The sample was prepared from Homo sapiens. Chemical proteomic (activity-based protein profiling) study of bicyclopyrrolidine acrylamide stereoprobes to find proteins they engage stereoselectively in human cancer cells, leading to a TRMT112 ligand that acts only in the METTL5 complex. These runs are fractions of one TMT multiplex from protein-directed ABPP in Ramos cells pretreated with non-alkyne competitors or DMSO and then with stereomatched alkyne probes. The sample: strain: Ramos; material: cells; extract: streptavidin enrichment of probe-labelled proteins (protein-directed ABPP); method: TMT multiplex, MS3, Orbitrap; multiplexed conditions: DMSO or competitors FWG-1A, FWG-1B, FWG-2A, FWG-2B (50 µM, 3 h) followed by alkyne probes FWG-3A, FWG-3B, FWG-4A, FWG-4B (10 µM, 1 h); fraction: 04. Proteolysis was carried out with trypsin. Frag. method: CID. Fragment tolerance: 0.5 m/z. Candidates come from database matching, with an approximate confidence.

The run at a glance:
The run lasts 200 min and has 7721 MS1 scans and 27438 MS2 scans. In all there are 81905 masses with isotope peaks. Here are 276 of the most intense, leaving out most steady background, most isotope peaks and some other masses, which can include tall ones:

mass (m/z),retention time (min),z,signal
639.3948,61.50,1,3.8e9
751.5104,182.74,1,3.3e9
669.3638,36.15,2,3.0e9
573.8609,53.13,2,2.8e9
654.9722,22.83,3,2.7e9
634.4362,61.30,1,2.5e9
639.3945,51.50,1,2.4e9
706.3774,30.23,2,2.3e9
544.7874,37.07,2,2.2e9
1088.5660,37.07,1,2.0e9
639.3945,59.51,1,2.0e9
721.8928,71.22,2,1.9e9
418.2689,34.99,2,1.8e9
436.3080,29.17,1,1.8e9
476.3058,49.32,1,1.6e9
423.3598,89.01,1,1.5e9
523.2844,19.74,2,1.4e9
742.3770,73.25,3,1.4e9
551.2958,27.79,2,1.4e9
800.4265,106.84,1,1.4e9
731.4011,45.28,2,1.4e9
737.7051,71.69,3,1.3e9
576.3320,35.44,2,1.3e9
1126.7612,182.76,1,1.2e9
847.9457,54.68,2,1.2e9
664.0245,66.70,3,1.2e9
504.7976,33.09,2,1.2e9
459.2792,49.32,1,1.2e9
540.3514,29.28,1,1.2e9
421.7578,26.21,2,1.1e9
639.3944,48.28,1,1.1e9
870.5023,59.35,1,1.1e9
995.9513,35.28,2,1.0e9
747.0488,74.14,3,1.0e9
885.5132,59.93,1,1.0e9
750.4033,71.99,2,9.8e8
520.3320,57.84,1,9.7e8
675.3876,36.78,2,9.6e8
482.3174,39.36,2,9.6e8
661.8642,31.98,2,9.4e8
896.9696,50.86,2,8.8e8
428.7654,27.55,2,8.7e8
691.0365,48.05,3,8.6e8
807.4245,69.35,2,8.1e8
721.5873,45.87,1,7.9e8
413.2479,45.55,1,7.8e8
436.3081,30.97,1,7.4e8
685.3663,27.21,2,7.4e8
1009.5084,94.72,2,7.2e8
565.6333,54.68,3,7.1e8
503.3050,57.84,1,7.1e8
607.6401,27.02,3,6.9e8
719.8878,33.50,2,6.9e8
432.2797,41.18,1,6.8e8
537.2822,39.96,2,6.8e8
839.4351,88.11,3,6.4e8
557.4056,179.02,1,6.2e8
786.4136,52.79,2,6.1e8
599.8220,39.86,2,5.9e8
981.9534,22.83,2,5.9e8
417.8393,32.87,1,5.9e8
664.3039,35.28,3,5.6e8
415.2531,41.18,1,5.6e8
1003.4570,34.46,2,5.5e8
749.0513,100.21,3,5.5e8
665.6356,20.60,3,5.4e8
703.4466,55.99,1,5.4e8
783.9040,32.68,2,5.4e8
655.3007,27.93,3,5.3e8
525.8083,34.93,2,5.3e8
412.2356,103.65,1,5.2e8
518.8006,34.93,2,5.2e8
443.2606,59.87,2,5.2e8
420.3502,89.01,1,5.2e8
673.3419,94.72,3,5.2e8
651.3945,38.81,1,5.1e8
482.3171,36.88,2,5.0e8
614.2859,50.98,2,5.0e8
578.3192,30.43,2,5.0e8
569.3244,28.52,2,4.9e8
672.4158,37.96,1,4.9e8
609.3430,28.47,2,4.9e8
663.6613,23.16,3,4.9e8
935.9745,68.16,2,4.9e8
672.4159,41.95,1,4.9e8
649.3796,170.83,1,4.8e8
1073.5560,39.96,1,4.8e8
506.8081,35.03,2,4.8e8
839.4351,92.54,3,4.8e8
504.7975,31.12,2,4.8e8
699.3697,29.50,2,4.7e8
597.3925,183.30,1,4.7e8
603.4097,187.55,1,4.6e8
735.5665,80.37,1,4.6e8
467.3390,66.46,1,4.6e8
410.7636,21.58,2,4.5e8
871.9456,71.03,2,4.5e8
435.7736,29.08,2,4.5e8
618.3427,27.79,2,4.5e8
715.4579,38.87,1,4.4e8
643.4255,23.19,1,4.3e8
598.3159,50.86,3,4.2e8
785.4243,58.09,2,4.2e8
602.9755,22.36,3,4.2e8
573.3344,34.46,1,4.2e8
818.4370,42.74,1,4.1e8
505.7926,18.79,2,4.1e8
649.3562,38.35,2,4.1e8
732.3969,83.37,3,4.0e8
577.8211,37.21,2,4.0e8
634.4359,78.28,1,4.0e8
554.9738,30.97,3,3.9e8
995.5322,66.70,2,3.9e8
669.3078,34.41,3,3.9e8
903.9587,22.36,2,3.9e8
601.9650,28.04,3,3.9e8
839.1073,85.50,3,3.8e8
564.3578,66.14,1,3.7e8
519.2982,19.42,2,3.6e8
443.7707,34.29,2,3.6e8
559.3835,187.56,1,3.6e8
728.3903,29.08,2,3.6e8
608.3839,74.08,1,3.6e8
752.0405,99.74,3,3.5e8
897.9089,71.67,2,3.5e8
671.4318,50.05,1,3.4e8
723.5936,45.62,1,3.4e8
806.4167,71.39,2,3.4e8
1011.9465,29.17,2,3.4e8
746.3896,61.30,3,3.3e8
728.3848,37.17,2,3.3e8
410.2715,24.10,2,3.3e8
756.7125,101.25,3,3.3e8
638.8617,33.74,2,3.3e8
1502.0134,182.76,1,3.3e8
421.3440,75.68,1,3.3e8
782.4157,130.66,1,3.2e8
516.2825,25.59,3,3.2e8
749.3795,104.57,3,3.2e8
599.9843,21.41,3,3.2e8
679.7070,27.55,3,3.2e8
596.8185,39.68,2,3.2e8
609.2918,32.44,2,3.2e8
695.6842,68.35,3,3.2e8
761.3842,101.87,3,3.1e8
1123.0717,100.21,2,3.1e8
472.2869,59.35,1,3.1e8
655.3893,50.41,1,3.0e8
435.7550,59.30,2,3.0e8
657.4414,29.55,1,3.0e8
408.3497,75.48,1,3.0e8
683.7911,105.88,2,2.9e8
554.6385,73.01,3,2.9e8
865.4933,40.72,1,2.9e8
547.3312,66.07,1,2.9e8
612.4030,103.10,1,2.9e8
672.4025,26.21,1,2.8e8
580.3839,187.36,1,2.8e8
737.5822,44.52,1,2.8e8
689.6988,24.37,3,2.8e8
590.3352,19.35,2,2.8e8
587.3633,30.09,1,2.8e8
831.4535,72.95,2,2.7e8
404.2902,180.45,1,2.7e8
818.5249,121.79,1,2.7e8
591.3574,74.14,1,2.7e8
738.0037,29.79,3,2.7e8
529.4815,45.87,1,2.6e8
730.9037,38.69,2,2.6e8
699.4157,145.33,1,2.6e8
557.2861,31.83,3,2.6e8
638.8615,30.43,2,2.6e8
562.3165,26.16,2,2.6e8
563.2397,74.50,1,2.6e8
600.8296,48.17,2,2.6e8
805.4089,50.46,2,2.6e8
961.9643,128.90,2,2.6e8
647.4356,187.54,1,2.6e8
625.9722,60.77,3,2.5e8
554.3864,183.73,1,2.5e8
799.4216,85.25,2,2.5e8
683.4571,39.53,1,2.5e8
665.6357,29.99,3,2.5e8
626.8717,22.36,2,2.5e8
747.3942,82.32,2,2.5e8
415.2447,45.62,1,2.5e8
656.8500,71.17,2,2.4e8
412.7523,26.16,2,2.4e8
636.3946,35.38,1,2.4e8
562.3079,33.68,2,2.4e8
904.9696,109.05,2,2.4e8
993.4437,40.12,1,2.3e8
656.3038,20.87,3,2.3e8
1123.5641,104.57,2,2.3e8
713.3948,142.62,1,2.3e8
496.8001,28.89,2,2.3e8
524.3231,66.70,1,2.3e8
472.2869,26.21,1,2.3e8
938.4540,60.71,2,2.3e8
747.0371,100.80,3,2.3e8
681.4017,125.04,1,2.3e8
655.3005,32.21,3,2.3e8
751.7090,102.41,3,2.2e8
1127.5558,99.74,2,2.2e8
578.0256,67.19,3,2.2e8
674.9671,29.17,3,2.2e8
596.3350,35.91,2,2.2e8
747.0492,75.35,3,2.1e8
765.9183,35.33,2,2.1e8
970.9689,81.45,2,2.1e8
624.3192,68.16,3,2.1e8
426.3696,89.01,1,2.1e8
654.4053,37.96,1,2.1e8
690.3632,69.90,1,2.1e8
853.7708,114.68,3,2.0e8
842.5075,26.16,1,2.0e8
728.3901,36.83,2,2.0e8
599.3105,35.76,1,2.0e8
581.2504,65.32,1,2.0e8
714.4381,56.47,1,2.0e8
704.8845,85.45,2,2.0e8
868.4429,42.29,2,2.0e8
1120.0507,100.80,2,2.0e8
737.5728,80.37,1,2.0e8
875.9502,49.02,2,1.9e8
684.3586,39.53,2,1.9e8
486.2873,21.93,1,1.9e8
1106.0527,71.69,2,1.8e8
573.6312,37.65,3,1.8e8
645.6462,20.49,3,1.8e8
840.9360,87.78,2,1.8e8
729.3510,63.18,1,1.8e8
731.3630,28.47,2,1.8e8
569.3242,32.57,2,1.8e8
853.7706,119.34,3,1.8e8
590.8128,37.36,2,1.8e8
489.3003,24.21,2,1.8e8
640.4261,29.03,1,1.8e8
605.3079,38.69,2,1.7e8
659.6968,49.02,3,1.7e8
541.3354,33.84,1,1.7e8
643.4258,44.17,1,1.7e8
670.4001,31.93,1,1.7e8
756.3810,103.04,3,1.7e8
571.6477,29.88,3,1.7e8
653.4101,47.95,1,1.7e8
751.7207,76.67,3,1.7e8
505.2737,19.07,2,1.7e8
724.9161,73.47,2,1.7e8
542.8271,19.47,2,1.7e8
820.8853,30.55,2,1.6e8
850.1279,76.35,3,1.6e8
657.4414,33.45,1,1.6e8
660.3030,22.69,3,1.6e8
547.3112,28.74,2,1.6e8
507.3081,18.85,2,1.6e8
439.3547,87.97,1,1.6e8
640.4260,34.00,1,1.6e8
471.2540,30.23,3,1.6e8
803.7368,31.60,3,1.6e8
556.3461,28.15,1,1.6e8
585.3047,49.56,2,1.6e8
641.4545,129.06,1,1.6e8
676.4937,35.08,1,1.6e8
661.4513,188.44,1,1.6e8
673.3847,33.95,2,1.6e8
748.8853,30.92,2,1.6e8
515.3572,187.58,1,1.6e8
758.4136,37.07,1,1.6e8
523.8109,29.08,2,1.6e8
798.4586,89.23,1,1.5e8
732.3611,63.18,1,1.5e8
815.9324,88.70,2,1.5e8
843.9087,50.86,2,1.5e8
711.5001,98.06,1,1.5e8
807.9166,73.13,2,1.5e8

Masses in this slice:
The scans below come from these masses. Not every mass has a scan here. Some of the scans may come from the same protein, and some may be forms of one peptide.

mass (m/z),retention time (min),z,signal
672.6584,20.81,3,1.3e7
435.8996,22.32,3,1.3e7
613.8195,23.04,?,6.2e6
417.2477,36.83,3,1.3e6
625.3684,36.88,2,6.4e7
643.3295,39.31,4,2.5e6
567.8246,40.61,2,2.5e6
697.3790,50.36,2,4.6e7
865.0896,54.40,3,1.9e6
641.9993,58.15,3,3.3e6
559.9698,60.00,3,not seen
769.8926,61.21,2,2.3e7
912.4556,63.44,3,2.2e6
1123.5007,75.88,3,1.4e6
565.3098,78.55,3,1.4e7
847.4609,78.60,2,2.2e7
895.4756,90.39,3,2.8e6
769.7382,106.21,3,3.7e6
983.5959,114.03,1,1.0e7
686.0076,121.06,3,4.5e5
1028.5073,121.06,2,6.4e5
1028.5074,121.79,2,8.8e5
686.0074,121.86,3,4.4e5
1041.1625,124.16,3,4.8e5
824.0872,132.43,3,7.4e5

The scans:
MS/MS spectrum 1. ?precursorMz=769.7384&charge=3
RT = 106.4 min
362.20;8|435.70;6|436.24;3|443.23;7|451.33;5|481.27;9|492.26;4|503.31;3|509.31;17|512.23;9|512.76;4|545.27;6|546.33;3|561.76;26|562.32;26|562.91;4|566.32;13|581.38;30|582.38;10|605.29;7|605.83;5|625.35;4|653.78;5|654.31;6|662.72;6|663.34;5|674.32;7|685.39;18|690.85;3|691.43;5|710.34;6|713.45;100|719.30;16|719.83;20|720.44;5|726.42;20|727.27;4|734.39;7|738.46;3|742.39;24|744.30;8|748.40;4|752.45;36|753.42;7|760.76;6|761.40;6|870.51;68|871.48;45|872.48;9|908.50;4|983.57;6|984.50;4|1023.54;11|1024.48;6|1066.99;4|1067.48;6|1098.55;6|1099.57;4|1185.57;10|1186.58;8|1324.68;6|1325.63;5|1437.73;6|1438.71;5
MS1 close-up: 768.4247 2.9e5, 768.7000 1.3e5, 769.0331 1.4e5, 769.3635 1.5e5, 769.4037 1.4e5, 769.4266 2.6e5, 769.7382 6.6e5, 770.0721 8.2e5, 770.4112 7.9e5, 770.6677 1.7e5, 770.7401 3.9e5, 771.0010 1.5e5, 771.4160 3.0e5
Potential peptides:
* [TMTpro]-YIPTEDVSDLPVEEQLR, probability 0.99
Annotation:
y7++	435.70
y8++	492.26
b6++	512.23
y4	545.27
b7++	561.76
b2	581.38
b2 isotope	582.38
b8++	605.29
y5	674.32
b10++	719.83
b4-H2O	761.40
y7	870.51
y7 isotope	871.48
b5	908.50
y8	983.57
y8 isotope	984.50
b6	1023.54
b6 isotope	1024.48
y9	1098.55
y9 isotope	1099.57
y10	1185.57
y10 isotope	1186.58
b9	1324.68
b9 isotope	1325.63
b10	1437.73
b10 isotope	1438.71

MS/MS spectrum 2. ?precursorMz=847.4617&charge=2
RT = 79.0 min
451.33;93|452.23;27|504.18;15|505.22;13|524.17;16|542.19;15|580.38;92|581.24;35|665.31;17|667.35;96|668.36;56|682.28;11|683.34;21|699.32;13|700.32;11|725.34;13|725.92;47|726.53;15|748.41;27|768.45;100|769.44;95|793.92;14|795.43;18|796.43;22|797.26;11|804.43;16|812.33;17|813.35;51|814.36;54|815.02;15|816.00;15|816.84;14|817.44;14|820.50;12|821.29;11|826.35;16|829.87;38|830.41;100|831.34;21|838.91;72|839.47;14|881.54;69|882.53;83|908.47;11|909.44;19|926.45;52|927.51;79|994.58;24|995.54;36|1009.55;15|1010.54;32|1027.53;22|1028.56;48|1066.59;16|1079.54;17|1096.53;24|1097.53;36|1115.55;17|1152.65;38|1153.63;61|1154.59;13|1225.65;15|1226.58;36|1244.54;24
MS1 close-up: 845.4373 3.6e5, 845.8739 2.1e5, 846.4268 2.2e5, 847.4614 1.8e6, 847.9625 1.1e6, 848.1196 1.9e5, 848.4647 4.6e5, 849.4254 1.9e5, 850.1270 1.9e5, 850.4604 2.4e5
Potential peptides:
* EDPTVSALLTSEK[TMTpro], probability 0.99
Annotation:
y1	451.33
y1 isotope	452.23
b5-H2O	524.17
b5	542.19
y2	580.38
y2 isotope	581.24
y3	667.35
b7-H2O	682.28
y11++	725.92
y4	768.45
b8-H2O	795.43
b8	813.35
y5	881.54
b9-H2O	908.47
b9	926.45
y6	994.58
b10-H2O	1009.55
b10	1027.53
b11-H2O	1096.53
y8	1152.65
b12-H2O	1225.65

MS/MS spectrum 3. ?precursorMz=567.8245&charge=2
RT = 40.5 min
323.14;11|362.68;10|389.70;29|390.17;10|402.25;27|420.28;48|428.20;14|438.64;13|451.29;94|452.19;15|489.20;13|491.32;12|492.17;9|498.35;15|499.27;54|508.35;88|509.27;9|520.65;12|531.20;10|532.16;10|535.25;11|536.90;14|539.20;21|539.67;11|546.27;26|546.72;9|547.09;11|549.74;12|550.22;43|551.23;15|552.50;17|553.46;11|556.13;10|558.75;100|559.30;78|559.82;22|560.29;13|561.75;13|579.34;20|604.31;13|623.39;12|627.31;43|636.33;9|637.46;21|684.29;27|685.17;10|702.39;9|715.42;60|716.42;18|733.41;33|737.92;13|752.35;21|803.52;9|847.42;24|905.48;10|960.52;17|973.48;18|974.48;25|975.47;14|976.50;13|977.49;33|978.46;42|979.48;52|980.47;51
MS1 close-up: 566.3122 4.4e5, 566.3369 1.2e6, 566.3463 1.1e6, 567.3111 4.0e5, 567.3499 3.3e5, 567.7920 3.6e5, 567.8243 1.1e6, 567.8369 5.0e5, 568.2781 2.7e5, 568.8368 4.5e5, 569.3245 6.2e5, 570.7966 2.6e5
Potential peptides:
* [TMTpro]-DALENLR, probability 0.95
Annotation:
y3	402.25
b1	420.28
b2	491.32
y4	531.20
precursor-H2O++	558.75
b3	604.31
y6	715.42
y6 isotope	716.42
b4	733.41
b5	847.42
b6	960.52

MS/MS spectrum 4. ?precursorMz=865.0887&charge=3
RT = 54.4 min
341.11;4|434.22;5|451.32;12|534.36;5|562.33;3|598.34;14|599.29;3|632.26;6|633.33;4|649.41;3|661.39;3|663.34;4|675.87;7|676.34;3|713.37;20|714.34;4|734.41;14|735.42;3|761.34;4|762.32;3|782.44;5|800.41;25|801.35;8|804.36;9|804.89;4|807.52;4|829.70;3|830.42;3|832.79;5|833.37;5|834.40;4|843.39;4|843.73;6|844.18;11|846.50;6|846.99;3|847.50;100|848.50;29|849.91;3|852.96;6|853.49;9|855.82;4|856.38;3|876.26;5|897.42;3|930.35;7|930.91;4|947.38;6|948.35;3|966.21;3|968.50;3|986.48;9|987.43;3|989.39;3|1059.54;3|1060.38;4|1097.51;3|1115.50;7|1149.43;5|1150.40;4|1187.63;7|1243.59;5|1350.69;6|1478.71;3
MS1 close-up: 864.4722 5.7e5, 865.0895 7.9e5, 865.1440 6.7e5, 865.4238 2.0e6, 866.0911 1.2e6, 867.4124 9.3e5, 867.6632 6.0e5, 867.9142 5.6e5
Potential peptides:
* [TMTpro]-EAGTALPDQYQEDASDM[Oxidation]K[TMTpro], probability 0.99
Annotation:
b1	434.22
y1	451.32
a3	534.36
b3	562.33
y2	598.34
y2 isotope	599.29
b4	663.34
b10++	675.87
y3	713.37
y3 isotope	714.34
b5	734.41
b5 isotope	735.42
y4-H2O	782.44
y4	800.41
y4 isotope	801.35
b12++	804.36
b6	847.50
b6 isotope	848.50
y5-H2O	853.49
b14++	897.42
y13++	930.35
y6-H2O	968.50
y6	986.48
y6 isotope	987.43
b8	1059.54
y7-H2O	1097.51
y7	1115.50
b9	1187.63
y8	1243.59
b10	1350.69
b11	1478.71

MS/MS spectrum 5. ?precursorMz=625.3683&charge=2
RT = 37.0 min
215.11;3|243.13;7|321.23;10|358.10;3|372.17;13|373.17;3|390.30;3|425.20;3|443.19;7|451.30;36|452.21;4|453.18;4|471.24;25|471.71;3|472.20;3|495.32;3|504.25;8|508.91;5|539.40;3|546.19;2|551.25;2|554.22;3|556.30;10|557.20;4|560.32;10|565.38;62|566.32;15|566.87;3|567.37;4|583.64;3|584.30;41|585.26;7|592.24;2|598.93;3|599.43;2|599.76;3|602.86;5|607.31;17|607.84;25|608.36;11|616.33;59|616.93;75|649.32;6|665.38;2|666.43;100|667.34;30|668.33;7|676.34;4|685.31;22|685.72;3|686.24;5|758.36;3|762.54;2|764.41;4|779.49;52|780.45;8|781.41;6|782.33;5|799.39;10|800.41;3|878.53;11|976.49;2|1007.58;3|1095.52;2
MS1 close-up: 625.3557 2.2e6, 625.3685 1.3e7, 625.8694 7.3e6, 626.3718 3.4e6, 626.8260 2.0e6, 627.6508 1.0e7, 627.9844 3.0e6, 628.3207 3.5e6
Potential peptides:
* LEEVLTNK[TMTpro], probability 0.99
Annotation:
a2	215.11
b2	243.13
b3	372.17
b3 isotope	373.17
y4++	390.30
a4	443.19
y1	451.30
y1 isotope	452.21
b4-H2O	453.18
b4	471.24
y6++	504.25
a5	556.30
y2	565.38
b5	584.30
b5 isotope	585.26
precursor-H2O++	616.33
y3-NH3	649.32
y3	666.43
b6	685.31
y4-NH3	762.54
y4	779.49
y4 isotope	780.45
b7	799.39
b7 isotope	800.41
y5	878.53
y6	1007.58

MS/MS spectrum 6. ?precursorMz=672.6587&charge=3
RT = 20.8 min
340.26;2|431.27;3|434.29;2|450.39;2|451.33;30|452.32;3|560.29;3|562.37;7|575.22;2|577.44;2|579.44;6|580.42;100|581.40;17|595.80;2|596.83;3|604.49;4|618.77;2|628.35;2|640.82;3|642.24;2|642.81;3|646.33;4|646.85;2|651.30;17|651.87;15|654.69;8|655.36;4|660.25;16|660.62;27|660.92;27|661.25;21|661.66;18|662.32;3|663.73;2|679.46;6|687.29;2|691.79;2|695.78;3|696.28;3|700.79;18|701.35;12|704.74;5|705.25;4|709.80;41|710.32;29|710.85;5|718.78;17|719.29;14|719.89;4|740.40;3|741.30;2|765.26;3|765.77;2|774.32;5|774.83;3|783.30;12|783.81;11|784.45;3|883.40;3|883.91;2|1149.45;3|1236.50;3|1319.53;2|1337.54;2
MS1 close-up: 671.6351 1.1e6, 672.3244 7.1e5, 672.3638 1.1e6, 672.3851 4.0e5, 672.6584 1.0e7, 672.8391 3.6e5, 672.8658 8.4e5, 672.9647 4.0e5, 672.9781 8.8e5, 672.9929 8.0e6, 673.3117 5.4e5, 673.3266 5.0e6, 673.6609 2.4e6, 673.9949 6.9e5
Potential peptides:
* SYSC[Carbamidomethyl]QVTHEGSTVEK[TMTpro], probability 0.99
Annotation:
y3++	340.26
y1	451.33
y1 isotope	452.32
y2-H2O	562.37
b10++	575.22
y2	580.42
y2 isotope	581.40
y9++	646.33
b12-H2O++	660.25
y3-H2O or b12-NH3++	661.25
y3	679.46
b13-H2O++	709.80
b13++	718.78
b14++	783.30
y13++	883.40
b10	1149.45
b11	1236.50
b12	1337.54

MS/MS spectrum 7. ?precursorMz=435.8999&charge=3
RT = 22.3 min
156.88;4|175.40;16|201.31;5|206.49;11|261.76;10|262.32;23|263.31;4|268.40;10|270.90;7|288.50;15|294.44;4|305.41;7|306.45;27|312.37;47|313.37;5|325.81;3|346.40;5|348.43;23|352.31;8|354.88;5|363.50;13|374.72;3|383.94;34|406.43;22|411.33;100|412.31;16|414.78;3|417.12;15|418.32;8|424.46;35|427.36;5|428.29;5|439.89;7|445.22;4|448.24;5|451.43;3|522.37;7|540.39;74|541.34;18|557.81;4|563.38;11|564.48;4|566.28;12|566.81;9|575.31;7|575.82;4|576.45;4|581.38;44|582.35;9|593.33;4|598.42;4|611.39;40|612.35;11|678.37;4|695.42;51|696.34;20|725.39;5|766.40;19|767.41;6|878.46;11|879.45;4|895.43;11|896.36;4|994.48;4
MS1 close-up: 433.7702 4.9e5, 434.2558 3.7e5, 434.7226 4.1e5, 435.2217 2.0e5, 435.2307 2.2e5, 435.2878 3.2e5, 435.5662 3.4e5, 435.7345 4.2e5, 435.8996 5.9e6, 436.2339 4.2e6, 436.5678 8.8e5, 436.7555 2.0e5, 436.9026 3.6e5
Potential peptides:
* [TMTpro]-EFNAEVHR, probability 0.99
Annotation:
y3++	206.49
y4-H2O++	261.76
y4++	270.90
y5++	306.45
y2	312.37
b3++	348.43
y6++	363.50
b4-H2O++	374.72
b4++	383.94
a1	406.43
y3	411.33
y3 isotope	412.31
y4-H2O	522.37
y4	540.39
y4 isotope	541.34
b2-H2O	563.38
b2-H2O isotope	564.48
b7++	566.28
b2	581.38
b2 isotope	582.35
y5	611.39
y5 isotope	612.35
b3-NH3	678.37
b3	695.42
b3 isotope	696.34
y6	725.39
b4	766.40
b4 isotope	767.41
b5-NH3	878.46
b5-NH3 isotope	879.45
b5	895.43
b5 isotope	896.36
b6	994.48

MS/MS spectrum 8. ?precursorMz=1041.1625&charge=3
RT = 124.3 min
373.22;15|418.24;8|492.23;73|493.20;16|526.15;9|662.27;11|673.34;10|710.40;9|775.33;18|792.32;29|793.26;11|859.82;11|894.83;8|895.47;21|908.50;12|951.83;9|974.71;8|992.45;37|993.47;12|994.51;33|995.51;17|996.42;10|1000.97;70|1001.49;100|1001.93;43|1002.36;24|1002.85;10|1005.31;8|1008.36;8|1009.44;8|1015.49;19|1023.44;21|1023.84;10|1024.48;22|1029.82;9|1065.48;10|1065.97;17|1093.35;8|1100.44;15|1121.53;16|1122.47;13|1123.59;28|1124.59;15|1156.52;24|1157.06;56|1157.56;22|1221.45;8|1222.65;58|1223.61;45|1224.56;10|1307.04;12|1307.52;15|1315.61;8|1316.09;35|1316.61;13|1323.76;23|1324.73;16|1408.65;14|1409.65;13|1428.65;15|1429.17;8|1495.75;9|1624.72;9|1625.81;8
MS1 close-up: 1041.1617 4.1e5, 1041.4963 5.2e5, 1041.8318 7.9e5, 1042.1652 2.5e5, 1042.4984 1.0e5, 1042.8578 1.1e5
Potential peptides:
* [TMTpro]-IYEGQVEVTGDEYNVESIDGQPGAFT, probability 0.99
Annotation:
b1	418.24
y5	492.23
y5 isotope	493.20
b3	710.40
y8-NH3	775.33
y8	792.32
y8 isotope	793.26
b5	895.47
y10	992.45
y10 isotope	993.47
b6	994.51
b6 isotope	995.51
b15++	1000.97
b16++	1065.97
y11	1121.53
y11 isotope	1122.47
b7	1123.59
b7 isotope	1124.59
b18-H2O++	1156.52
b8	1222.65
b8 isotope	1223.61
b21++	1316.09
y13-H2O	1316.61
b9	1323.76
b9 isotope	1324.73
b24++	1428.65
b11	1495.75
b12	1624.72
b12 isotope	1625.81

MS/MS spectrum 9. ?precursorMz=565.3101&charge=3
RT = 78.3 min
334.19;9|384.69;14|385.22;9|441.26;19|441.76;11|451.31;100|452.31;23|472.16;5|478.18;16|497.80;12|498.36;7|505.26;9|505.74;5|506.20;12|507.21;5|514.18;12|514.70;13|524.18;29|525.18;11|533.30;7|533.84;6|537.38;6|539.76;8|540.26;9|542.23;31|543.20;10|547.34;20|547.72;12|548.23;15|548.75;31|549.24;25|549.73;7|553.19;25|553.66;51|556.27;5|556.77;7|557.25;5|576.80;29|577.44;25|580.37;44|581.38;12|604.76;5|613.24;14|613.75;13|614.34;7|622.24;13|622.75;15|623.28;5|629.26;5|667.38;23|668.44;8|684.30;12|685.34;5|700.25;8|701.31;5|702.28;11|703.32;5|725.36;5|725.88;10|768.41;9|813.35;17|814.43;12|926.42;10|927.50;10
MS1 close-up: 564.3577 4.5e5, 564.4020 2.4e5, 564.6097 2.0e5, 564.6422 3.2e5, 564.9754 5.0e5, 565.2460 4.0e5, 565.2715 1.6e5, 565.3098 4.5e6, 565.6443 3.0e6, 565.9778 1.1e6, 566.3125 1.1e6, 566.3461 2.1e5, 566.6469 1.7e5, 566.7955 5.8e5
The same neutral mass as scan 2, at another charge. Shared peaks include that scan's b5, b8, b9, y1, y2, y3, y4 and y11++.
Potential peptides:
* EDPTVSALLTSEK[TMTpro], probability 0.99
Annotation:
y3++	334.19
y4++	384.69
y5++	441.26
y1	451.31
y1 isotope	452.31
y6++	497.80
b10-H2O++	505.26
b10++ or a5	514.18
b5-H2O	524.18
b5-H2O isotope	525.18
y7++	533.30
b5	542.23
b5 isotope	543.20
b11-H2O++	548.75
y8++	576.80
y2	580.37
y2 isotope	581.38
b12++	622.24
b6	629.26
y3	667.38
y3 isotope	668.44
b7	700.25
b7 isotope	701.31
y11++	725.88
y4	768.41
b8	813.35
b8 isotope	814.43
b9	926.42

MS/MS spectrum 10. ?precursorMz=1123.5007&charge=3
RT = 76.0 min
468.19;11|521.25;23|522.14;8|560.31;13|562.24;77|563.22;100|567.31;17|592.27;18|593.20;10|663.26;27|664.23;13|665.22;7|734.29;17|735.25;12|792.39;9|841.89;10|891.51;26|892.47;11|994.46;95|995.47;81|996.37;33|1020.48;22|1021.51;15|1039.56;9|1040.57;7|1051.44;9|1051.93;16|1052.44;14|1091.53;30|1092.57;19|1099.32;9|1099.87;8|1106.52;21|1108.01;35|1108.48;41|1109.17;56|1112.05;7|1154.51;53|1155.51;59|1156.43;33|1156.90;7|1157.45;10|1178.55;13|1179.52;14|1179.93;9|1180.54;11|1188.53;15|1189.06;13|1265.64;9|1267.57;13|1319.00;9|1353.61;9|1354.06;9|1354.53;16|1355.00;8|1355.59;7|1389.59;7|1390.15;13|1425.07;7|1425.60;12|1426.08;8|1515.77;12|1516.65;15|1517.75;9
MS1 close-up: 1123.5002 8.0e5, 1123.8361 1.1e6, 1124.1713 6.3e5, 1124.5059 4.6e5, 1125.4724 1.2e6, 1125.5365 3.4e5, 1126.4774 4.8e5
Potential peptides:
* [TMTpro]-SGLDDVEASSSYSNEQQLC[Carbamidomethyl]PYAAAGEC[Carbamidomethyl]R, probability 0.99
Annotation:
y4	521.25
y4 isotope	522.14
b3	562.24
y5	592.27
y5 isotope	593.20
y6	663.26
y6 isotope	664.23
y7	734.29
b5	792.39
b6	891.51
b6 isotope	892.47
y9	994.46
b7	1020.48
b7 isotope	1021.51
b17++	1051.44
y18++	1052.44
b8	1091.53
b8 isotope	1092.57
b18++	1108.48
y10	1154.51
b9	1178.55
b19++	1188.53
b10	1265.64
y11	1267.57
b22++	1353.61
b23++	1389.59
b24++	1425.07
b12	1515.77

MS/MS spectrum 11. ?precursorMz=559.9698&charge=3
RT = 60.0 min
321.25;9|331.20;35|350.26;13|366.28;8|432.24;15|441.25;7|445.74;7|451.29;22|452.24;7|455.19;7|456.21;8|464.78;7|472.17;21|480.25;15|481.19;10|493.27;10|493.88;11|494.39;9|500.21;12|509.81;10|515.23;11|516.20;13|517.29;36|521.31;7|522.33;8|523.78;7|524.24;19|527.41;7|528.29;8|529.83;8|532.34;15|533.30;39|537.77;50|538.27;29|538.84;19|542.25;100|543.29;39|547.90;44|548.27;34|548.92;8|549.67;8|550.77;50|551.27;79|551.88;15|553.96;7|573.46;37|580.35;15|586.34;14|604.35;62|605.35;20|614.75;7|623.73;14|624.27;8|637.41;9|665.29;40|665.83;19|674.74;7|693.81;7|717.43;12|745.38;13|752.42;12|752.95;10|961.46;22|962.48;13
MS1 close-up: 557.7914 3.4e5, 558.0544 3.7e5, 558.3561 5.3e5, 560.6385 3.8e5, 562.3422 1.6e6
Potential peptides:
* [TMTpro]-LDPDSEIATTGVR, probability 0.99
Annotation:
y3	331.20
y4	432.24
b2-H2O or y5-H2O	515.23
y5 or b2	533.30
b7++	537.77
precursor-H2O+++	553.96
y11++ or b8++	573.46
y6-H2O	586.34
y6	604.35
y6 isotope	605.35
b9-H2O++	614.75
b9++	623.73
b10-H2O++	665.29
b11-H2O++	693.81
y7	717.43
b4	745.38
b12++	752.42
b6	961.46
b6 isotope	962.48

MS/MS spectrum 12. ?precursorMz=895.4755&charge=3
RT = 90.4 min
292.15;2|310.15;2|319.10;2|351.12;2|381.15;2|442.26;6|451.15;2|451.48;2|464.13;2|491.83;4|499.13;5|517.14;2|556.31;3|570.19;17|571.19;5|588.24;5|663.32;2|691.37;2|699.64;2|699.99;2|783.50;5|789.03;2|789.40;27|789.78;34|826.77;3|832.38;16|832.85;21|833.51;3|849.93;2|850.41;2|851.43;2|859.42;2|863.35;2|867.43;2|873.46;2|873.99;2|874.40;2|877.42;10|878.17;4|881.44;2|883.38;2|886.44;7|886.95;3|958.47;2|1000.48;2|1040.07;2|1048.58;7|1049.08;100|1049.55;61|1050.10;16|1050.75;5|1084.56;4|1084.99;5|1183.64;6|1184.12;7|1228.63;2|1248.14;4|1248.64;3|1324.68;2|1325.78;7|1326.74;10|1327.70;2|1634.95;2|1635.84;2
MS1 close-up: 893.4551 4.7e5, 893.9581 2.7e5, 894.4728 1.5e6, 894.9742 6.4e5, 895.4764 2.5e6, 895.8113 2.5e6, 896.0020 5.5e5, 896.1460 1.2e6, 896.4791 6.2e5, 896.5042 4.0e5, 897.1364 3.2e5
Potential peptides:
* [Acetyl]-M[Oxidation]EPTAPSLTEEDLTEVK[TMTpro]K[TMTpro], probability 0.99
Annotation:
y2++	442.26
y1	451.48
y3++	491.83
b4-H2O	499.13
y4++	556.31
b5-H2O	570.19
b5-H2O isotope	571.19
b5	588.24
y13+++	699.99
y16+++	789.78
y17+++	832.85
y13++	1049.08
y14++	1084.99
y16++	1183.64
y17++	1248.14
y6	1325.78

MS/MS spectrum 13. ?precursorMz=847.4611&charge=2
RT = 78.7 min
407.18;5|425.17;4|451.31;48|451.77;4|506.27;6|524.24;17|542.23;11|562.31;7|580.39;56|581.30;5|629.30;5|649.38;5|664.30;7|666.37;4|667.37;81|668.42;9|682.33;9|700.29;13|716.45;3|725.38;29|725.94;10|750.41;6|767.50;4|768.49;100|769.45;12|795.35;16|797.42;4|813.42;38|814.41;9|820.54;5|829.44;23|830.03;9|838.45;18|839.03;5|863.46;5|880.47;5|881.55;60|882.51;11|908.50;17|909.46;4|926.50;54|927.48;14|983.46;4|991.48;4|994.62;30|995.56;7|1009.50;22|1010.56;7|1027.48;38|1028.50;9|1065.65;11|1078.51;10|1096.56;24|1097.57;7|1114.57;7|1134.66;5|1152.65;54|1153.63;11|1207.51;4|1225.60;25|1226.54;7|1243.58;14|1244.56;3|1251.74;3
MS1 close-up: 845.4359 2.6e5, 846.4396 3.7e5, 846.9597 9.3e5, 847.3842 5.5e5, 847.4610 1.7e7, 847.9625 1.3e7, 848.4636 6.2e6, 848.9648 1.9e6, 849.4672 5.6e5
The same neutral mass as scan 9, in a different charge state and at about the same time. The peaks in common include that scan's b6, b7, b8, b9, y1, y2, y3 and y4.
Potential peptides:
* EDPTVSALLTSEK[TMTpro], probability 0.99
Annotation:
b4-H2O	425.17
y1	451.31
b5-H2O	524.24
b5	542.23
y2-H2O	562.31
y2	580.39
y2 isotope	581.30
b6	629.30
y3-H2O	649.38
y3	667.37
y3 isotope	668.42
b7-H2O	682.33
b7	700.29
y11++	725.38
y4-H2O	750.41
y4	768.49
y4 isotope	769.45
b8-H2O	795.35
b8	813.42
b8 isotope	814.41
precursor-H2O++	838.45
y5-H2O	863.46
y5	881.55
y5 isotope	882.51
b9-H2O	908.50
b9	926.50
b9 isotope	927.48
y6	994.62
y6 isotope	995.56
b10-H2O	1009.50
b10-H2O isotope	1010.56
b10	1027.48
b10 isotope	1028.50
y7	1065.65
b11-H2O	1096.56
b11	1114.57
y8-H2O	1134.66
y8	1152.65
y8 isotope	1153.63
b12-H2O	1225.60
b12-H2O isotope	1226.54
b12	1243.58
b12 isotope	1244.56
y9	1251.74

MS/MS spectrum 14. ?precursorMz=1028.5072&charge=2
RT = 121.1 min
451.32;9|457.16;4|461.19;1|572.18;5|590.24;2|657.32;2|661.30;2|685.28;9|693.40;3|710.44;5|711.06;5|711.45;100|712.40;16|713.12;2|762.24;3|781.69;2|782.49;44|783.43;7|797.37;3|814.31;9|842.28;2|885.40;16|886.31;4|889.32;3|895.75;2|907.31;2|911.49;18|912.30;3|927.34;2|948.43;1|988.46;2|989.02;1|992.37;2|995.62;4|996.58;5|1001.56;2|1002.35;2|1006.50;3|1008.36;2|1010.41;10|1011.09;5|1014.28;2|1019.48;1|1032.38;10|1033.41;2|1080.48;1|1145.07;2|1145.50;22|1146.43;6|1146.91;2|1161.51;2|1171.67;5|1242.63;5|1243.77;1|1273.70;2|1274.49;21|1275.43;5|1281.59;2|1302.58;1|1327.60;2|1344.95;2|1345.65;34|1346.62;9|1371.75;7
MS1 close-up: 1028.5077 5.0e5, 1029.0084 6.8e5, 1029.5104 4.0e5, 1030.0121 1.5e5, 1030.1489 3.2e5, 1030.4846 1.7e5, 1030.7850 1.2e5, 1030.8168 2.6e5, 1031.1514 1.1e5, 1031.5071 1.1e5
Potential peptides:
* [Acetyl]-ADDIDIEAM[Oxidation]LEAPYK[TMTpro], probability 0.99
Annotation:
y1	451.32
b4	457.16
b5	572.18
b6	685.28
y3-H2O	693.40
y3	711.45
y3 isotope	712.40
y4	782.49
y4 isotope	783.43
b7	814.31
b8	885.40
b8 isotope	886.31
y5	911.49
y5 isotope	912.30
y6-H2O	1006.50
b9	1032.38
b9 isotope	1033.41
b10	1145.50
b10 isotope	1146.43
y7	1171.67
y8	1242.63
y8 isotope	1243.77
b11	1274.49
b11 isotope	1275.43
b12-H2O	1327.60
b12	1345.65
b12 isotope	1346.62
y9	1371.75

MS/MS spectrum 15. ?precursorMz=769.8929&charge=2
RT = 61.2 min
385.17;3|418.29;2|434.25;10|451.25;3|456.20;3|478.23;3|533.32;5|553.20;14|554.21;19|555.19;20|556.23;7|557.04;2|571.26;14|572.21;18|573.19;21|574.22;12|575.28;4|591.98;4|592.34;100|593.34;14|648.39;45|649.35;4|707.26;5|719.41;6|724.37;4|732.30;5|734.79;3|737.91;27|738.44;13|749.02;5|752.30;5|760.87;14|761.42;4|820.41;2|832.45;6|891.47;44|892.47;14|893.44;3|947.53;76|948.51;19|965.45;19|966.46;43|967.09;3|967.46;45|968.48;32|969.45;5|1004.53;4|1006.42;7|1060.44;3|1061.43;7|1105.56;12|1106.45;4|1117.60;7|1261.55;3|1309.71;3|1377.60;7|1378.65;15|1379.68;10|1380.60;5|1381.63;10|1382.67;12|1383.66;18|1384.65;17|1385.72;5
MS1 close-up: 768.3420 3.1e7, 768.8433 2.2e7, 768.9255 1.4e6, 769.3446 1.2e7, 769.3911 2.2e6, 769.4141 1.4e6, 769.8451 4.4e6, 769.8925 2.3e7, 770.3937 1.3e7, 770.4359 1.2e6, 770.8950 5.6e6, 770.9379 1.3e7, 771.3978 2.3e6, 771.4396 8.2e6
Potential peptides:
* [TMTpro]-EVDALDGLC[Carbamidomethyl]SR, probability 0.99
Annotation:
b1	434.25
b2	533.32
y10++	553.20
y5	592.34
y5 isotope	593.34
b3	648.39
b3 isotope	649.35
y6	707.26
b4	719.41
precursor-H2O++	760.87
y7	820.41
b5	832.45
y8	891.47
y8 isotope	892.47
b6	947.53
b6 isotope	948.51
b7	1004.53
y9	1006.42
y10	1105.56
y10 isotope	1106.45
b8	1117.60

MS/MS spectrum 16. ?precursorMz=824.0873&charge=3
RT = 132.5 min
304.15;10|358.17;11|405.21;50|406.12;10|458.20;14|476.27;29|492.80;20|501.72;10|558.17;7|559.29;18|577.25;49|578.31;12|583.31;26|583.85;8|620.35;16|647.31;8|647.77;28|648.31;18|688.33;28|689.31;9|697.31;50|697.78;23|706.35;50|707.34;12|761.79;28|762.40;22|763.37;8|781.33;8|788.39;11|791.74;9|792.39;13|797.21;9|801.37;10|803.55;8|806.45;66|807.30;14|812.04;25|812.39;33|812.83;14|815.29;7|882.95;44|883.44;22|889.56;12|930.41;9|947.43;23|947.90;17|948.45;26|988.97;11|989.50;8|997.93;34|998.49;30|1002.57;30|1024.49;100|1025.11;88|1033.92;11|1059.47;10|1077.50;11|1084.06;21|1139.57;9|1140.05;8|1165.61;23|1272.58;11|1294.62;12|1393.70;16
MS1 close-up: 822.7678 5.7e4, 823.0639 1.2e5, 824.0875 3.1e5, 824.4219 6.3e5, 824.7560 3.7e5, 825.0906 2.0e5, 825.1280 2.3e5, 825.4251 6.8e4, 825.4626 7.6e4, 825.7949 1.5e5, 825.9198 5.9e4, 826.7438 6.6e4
Potential peptides:
* [TMTpro]-SLDPATLYEVEELETATER, probability 0.99
Annotation:
y2	304.15
y3	405.21
y3 isotope	406.12
y4-H2O	458.20
y4	476.27
y5-H2O	559.29
y5	577.25
y5 isotope	578.31
b3	620.35
b9++	647.77
y6-H2O or b10-H2O++	688.33
b10++	697.31
y6	706.35
y6 isotope	707.34
b11++	761.79
b5	788.39
y13++	791.74
y7-H2O	801.37
b13++	882.95
b6	889.56
y8-H2O	930.41
b14++	947.43
y8	948.45
b15-H2O++	988.97
b15++	997.93
b7	1002.57
b16-H2O++	1024.49
y9-H2O	1059.47
y9	1077.50
b17++	1084.06
b18-H2O++	1139.57
b8	1165.61
b9	1294.62
b10	1393.70

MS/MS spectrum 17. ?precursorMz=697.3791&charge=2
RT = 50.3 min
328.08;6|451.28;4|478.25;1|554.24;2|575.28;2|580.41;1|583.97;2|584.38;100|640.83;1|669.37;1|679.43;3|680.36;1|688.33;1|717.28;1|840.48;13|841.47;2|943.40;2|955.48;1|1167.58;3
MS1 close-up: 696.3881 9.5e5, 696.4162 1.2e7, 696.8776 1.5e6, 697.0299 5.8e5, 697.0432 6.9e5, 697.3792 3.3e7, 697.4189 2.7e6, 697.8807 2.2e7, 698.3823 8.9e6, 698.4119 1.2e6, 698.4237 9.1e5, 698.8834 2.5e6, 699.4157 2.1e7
Potential peptides:
* LLPDDPYEK[TMTpro], probability 0.99
Annotation:
y1	451.28
b5	554.24
y2	580.41
y7++	584.38
y4	840.48
y4 isotope	841.47
b8	943.40
y7	1167.58

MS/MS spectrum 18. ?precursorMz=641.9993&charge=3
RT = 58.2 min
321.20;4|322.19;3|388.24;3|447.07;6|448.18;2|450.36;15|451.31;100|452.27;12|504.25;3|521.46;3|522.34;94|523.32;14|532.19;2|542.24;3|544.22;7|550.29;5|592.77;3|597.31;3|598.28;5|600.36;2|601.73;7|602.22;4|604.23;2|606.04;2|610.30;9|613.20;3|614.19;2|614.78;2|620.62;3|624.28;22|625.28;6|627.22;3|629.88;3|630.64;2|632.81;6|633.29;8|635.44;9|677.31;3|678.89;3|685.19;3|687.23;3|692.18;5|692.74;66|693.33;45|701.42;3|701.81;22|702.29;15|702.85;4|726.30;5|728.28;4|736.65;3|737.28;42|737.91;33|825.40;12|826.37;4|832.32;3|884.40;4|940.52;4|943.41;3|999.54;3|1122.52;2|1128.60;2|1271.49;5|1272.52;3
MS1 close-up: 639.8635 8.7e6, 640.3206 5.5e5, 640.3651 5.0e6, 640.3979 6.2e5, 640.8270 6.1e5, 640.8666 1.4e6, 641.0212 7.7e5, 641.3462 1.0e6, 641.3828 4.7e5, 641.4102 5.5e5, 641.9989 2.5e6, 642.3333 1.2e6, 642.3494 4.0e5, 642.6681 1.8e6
Potential peptides:
* [TMTpro]-YEEVDM[Oxidation]DSLAK[TMTpro], probability 0.99
Annotation:
y1	451.31
y1 isotope	452.27
y2	522.34
y2 isotope	523.32
b6++	544.22
y7++	550.29
b2	597.31
b7++	601.73
y3	635.44
b9-H2O++	692.74
b9++	701.81
b3	726.30
b10++	737.28
b4	825.40
b4 isotope	826.37
b5	940.52
b8-H2O	1271.49
b8-H2O isotope	1272.52

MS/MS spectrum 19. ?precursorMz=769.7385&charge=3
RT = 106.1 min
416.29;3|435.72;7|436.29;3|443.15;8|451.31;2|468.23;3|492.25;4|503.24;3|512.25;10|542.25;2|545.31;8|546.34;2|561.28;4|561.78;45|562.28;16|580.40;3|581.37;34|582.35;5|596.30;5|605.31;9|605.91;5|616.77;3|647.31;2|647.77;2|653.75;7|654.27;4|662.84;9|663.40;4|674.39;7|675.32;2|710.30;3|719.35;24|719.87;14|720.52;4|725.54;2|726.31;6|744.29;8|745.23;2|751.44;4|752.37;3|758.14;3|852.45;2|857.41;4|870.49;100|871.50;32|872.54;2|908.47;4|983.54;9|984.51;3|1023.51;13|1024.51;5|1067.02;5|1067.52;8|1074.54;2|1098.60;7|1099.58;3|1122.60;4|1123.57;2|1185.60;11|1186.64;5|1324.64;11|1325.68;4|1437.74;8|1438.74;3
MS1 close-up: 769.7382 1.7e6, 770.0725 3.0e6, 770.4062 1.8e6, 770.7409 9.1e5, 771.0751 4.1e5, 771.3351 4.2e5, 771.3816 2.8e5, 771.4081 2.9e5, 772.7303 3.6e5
The same precursor as scan 1 and at about the same time. Shared peaks include that scan's y4, y5, y7, y7++, y8, y8++, y9 and y10.
Potential peptides:
* [TMTpro]-YIPTEDVSDLPVEEQLR, probability 0.99
Annotation:
y3	416.29
y7++	435.72
b1	468.23
y8++	492.25
b6++	512.25
y4	545.31
y4 isotope	546.34
b7++	561.78
b2	581.37
b2 isotope	582.35
b8-H2O++	596.30
b8++	605.31
b9++	662.84
y5	674.39
y5 isotope	675.32
b10++	719.35
a4	751.44
y7	870.49
y7 isotope	871.50
b5	908.47
y8	983.54
y8 isotope	984.51
b6	1023.51
b6 isotope	1024.51
b16++	1067.02
y9	1098.60
y9 isotope	1099.58
b7	1122.60
b7 isotope	1123.57
y10	1185.60
y10 isotope	1186.64
b9	1324.64
b9 isotope	1325.68
b10	1437.74
b10 isotope	1438.74

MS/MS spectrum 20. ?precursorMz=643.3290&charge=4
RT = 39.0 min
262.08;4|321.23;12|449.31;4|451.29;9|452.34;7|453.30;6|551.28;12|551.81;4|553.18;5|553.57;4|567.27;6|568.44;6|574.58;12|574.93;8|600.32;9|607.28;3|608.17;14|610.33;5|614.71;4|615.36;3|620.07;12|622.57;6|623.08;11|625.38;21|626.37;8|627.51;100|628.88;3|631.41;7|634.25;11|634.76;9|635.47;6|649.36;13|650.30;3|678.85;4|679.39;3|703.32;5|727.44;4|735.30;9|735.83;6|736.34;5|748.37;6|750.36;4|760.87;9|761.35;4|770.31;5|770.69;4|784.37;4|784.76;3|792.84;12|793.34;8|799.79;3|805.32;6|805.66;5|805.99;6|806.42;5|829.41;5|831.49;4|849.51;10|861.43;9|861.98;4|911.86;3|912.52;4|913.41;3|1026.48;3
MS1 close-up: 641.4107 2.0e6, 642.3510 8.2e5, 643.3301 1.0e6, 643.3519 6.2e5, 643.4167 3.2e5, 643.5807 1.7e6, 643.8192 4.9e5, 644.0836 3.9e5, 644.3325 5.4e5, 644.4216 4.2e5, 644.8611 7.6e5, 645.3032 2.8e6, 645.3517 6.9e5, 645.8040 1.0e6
Potential peptides:
* [TMTpro]-GTADVTHDLQEM[Oxidation]K[TMTpro]EESR, probability 0.99
Annotation:
y2	262.08
b8++	551.28
b9++	608.17
b4	649.36
b4 isotope	650.30
y9++	735.30
b5	748.37
y10++	792.84
b6-H2O	831.49
b6	849.51
y11++	861.43

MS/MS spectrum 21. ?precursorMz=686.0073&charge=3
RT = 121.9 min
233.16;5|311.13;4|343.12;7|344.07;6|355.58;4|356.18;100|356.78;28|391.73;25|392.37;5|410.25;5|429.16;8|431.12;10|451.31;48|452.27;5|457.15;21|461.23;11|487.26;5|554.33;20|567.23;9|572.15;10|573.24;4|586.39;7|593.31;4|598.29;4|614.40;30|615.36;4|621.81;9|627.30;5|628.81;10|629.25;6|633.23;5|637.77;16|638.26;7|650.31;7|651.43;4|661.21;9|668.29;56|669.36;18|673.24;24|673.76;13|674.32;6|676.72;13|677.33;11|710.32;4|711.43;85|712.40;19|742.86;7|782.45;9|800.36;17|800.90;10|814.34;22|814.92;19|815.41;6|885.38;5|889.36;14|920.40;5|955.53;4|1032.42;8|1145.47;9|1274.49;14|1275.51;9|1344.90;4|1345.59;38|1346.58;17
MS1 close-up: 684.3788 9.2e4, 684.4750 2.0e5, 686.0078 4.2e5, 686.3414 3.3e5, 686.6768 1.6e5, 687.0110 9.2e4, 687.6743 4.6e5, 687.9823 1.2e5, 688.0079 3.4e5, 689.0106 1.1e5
The same neutral mass as scan 14, in a different charge state. Recurring here: scan 14's b8, b9, b10, b11, b12, y1, y3 and y4.
Potential peptides:
* [Acetyl]-ADDIDIEAM[Oxidation]LEAPYK[TMTpro], probability 0.99
Annotation:
y3++	356.18
y4++	391.73
a4	429.16
y1	451.31
y1 isotope	452.27
b4	457.15
b5	572.15
y7++	586.39
y2	614.40
y2 isotope	615.36
y8++	621.81
b11-H2O++	628.81
b11++	637.77
b12++	673.24
y9-H2O++	677.33
y3	711.43
y3 isotope	712.40
y10++	742.86
y4	782.45
y11++	800.36
b7	814.34
b8	885.38
b9	1032.42
b10	1145.47
b11	1274.49
b11 isotope	1275.51
b12	1345.59
b12 isotope	1346.58

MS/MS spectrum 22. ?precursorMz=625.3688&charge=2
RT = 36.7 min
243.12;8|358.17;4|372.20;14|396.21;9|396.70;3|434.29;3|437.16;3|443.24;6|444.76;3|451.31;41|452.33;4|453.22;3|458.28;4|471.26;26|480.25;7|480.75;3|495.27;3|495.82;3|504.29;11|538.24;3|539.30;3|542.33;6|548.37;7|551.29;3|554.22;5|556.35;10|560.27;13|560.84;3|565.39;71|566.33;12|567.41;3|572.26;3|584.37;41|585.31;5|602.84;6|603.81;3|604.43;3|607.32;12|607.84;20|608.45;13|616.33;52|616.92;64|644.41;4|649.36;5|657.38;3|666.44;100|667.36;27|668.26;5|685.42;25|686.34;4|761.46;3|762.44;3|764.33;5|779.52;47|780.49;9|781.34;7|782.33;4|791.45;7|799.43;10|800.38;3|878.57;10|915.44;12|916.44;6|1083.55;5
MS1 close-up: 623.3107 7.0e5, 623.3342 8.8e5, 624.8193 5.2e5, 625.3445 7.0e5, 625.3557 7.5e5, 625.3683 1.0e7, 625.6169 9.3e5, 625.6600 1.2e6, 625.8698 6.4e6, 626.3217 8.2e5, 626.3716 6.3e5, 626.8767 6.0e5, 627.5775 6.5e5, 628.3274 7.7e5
The same precursor as scan 5 and at about the same time. Recurring here: scan 5's b6, b7, y1, y2, y3, y4, y5 and y6++.
Potential peptides:
* LEEVLTNK[TMTpro], probability 0.99
Annotation:
b2	243.12
b3	372.20
y1-NH3	434.29
a4	443.24
y1	451.31
y1 isotope	452.33
b4	471.26
y6++	504.29
y2-NH3	548.37
a5	556.35
y2	565.39
b5	584.37
b5 isotope	585.31
precursor-H2O++	616.33
y3-NH3	649.36
a6	657.38
y3	666.44
b6	685.42
b6 isotope	686.34
y4-H2O	761.46
y4-NH3	762.44
y4	779.52
y4 isotope	780.49
b7	799.43
b7 isotope	800.38
y5	878.57

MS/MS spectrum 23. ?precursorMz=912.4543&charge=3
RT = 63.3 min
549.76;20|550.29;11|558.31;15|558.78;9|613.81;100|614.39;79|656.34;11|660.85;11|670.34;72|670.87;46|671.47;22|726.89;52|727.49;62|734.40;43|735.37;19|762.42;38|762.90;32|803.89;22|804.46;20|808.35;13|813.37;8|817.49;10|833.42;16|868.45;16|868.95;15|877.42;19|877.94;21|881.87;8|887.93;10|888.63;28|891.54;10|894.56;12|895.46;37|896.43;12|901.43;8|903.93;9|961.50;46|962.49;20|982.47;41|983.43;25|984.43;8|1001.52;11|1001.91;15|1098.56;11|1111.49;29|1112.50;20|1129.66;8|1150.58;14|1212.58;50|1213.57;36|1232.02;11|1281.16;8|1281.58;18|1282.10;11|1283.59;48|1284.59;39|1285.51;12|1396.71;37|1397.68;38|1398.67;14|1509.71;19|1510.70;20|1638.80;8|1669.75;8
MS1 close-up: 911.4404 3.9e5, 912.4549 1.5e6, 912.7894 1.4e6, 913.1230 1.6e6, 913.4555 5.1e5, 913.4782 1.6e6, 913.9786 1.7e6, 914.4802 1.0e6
Potential peptides:
* [TMTpro]-NAEDVQHQILATESSNQEYVR, probability 0.99
Annotation:
b7++	549.76
b8++	613.81
b9++	670.34
b10++	726.89
b4	734.40
b4 isotope	735.37
b11++	762.42
y6	808.35
b12++	813.37
b5	833.42
b13-H2O++	868.45
b13++	877.94
y15++	887.93
y7	895.46
y7 isotope	896.43
b6	961.50
b6 isotope	962.49
y8	982.47
y8 isotope	983.43
y17++	1001.91
b7	1098.56
y9	1111.49
y9 isotope	1112.50
y10	1212.58
y10 isotope	1213.57
b19++	1232.02
b20++	1281.58
y11	1283.59
y11 isotope	1284.59
y12	1396.71
y12 isotope	1397.68
y13	1509.71
y13 isotope	1510.70

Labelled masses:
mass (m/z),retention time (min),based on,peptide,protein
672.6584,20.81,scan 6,SYSC[Carbamidomethyl]QVTHEGSTVEK[TMTpro],Immunoglobulin lambda-1 light chain (P0DOX8) (or a close relative)
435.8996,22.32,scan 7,[TMTpro]-EFNAEVHR,RPL5
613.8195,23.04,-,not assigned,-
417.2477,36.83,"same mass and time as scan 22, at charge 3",LEEVLTNK[TMTpro],GSTO1
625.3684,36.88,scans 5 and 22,LEEVLTNK[TMTpro],GSTO1
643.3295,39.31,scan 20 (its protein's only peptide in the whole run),[TMTpro]-GTADVTHDLQEM[Oxidation]K[TMTpro]EESR,SLC2A1 (rests on one peptide)
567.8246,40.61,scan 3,[TMTpro]-DALENLR,BCL10
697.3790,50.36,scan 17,LLPDDPYEK[TMTpro],GSTO1
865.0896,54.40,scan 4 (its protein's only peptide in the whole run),[TMTpro]-EAGTALPDQYQEDASDM[Oxidation]K[TMTpro],SIKE1 (rests on one peptide)
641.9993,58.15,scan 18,[TMTpro]-YEEVDM[Oxidation]DSLAK[TMTpro],MTO1
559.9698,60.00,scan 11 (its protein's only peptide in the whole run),[TMTpro]-LDPDSEIATTGVR,PIAS4 (rests on one peptide)
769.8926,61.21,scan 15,[TMTpro]-EVDALDGLC[Carbamidomethyl]SR,MTO1
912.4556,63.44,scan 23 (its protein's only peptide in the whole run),[TMTpro]-NAEDVQHQILATESSNQEYVR,HMMR (rests on one peptide)
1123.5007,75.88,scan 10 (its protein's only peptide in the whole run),[TMTpro]-SGLDDVEASSSYSNEQQLC[Carbamidomethyl]PYAAAGEC[Carbamidomethyl]R,MKRN2 (rests on one peptide)
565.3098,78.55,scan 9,EDPTVSALLTSEK[TMTpro],GSTO1
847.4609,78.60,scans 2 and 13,EDPTVSALLTSEK[TMTpro],GSTO1
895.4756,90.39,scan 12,[Acetyl]-M[Oxidation]EPTAPSLTEEDLTEVK[TMTpro]K[TMTpro],BCL10
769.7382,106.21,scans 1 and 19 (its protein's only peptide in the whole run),[TMTpro]-YIPTEDVSDLPVEEQLR,BIRC3 (rests on one peptide)
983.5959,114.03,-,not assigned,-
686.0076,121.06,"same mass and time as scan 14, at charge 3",[Acetyl]-ADDIDIEAM[Oxidation]LEAPYK[TMTpro],RBM39
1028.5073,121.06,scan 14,[Acetyl]-ADDIDIEAM[Oxidation]LEAPYK[TMTpro],RBM39
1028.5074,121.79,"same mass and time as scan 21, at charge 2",[Acetyl]-ADDIDIEAM[Oxidation]LEAPYK[TMTpro],RBM39
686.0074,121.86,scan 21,[Acetyl]-ADDIDIEAM[Oxidation]LEAPYK[TMTpro],RBM39
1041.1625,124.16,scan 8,[TMTpro]-IYEGQVEVTGDEYNVESIDGQPGAFT,RPL5
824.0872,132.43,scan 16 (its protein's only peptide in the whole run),[TMTpro]-SLDPATLYEVEELETATER,RNF31 (rests on one peptide)

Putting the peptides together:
- Scans 2, 5, 9, 13, 17 and 22: 3 peptides of Glutathione S-transferase omega-1 (GSTO1, P78417). These scans cover residues 102-110, 153-160 and 208-220 of its 241 residues.
- Scans 3 and 12: 2 peptides of B-cell lymphoma/leukemia 10 (BCL10, O95999). These scans cover residues 1-25 of its 233 residues.
- Scans 7 and 8: 2 peptides of Large ribosomal subunit protein uL18 (RPL5, P46777). These scans cover residues 118-143 and 189-196 of its 297 residues.
- Scans 15 and 18: 2 peptides of 5-taurinomethyluridine-[tRNA] synthase subunit MTO1, mitochondrial (MTO1, Q9Y2Z2). These scans cover residues 92-102 and 578-588 of its 717 residues.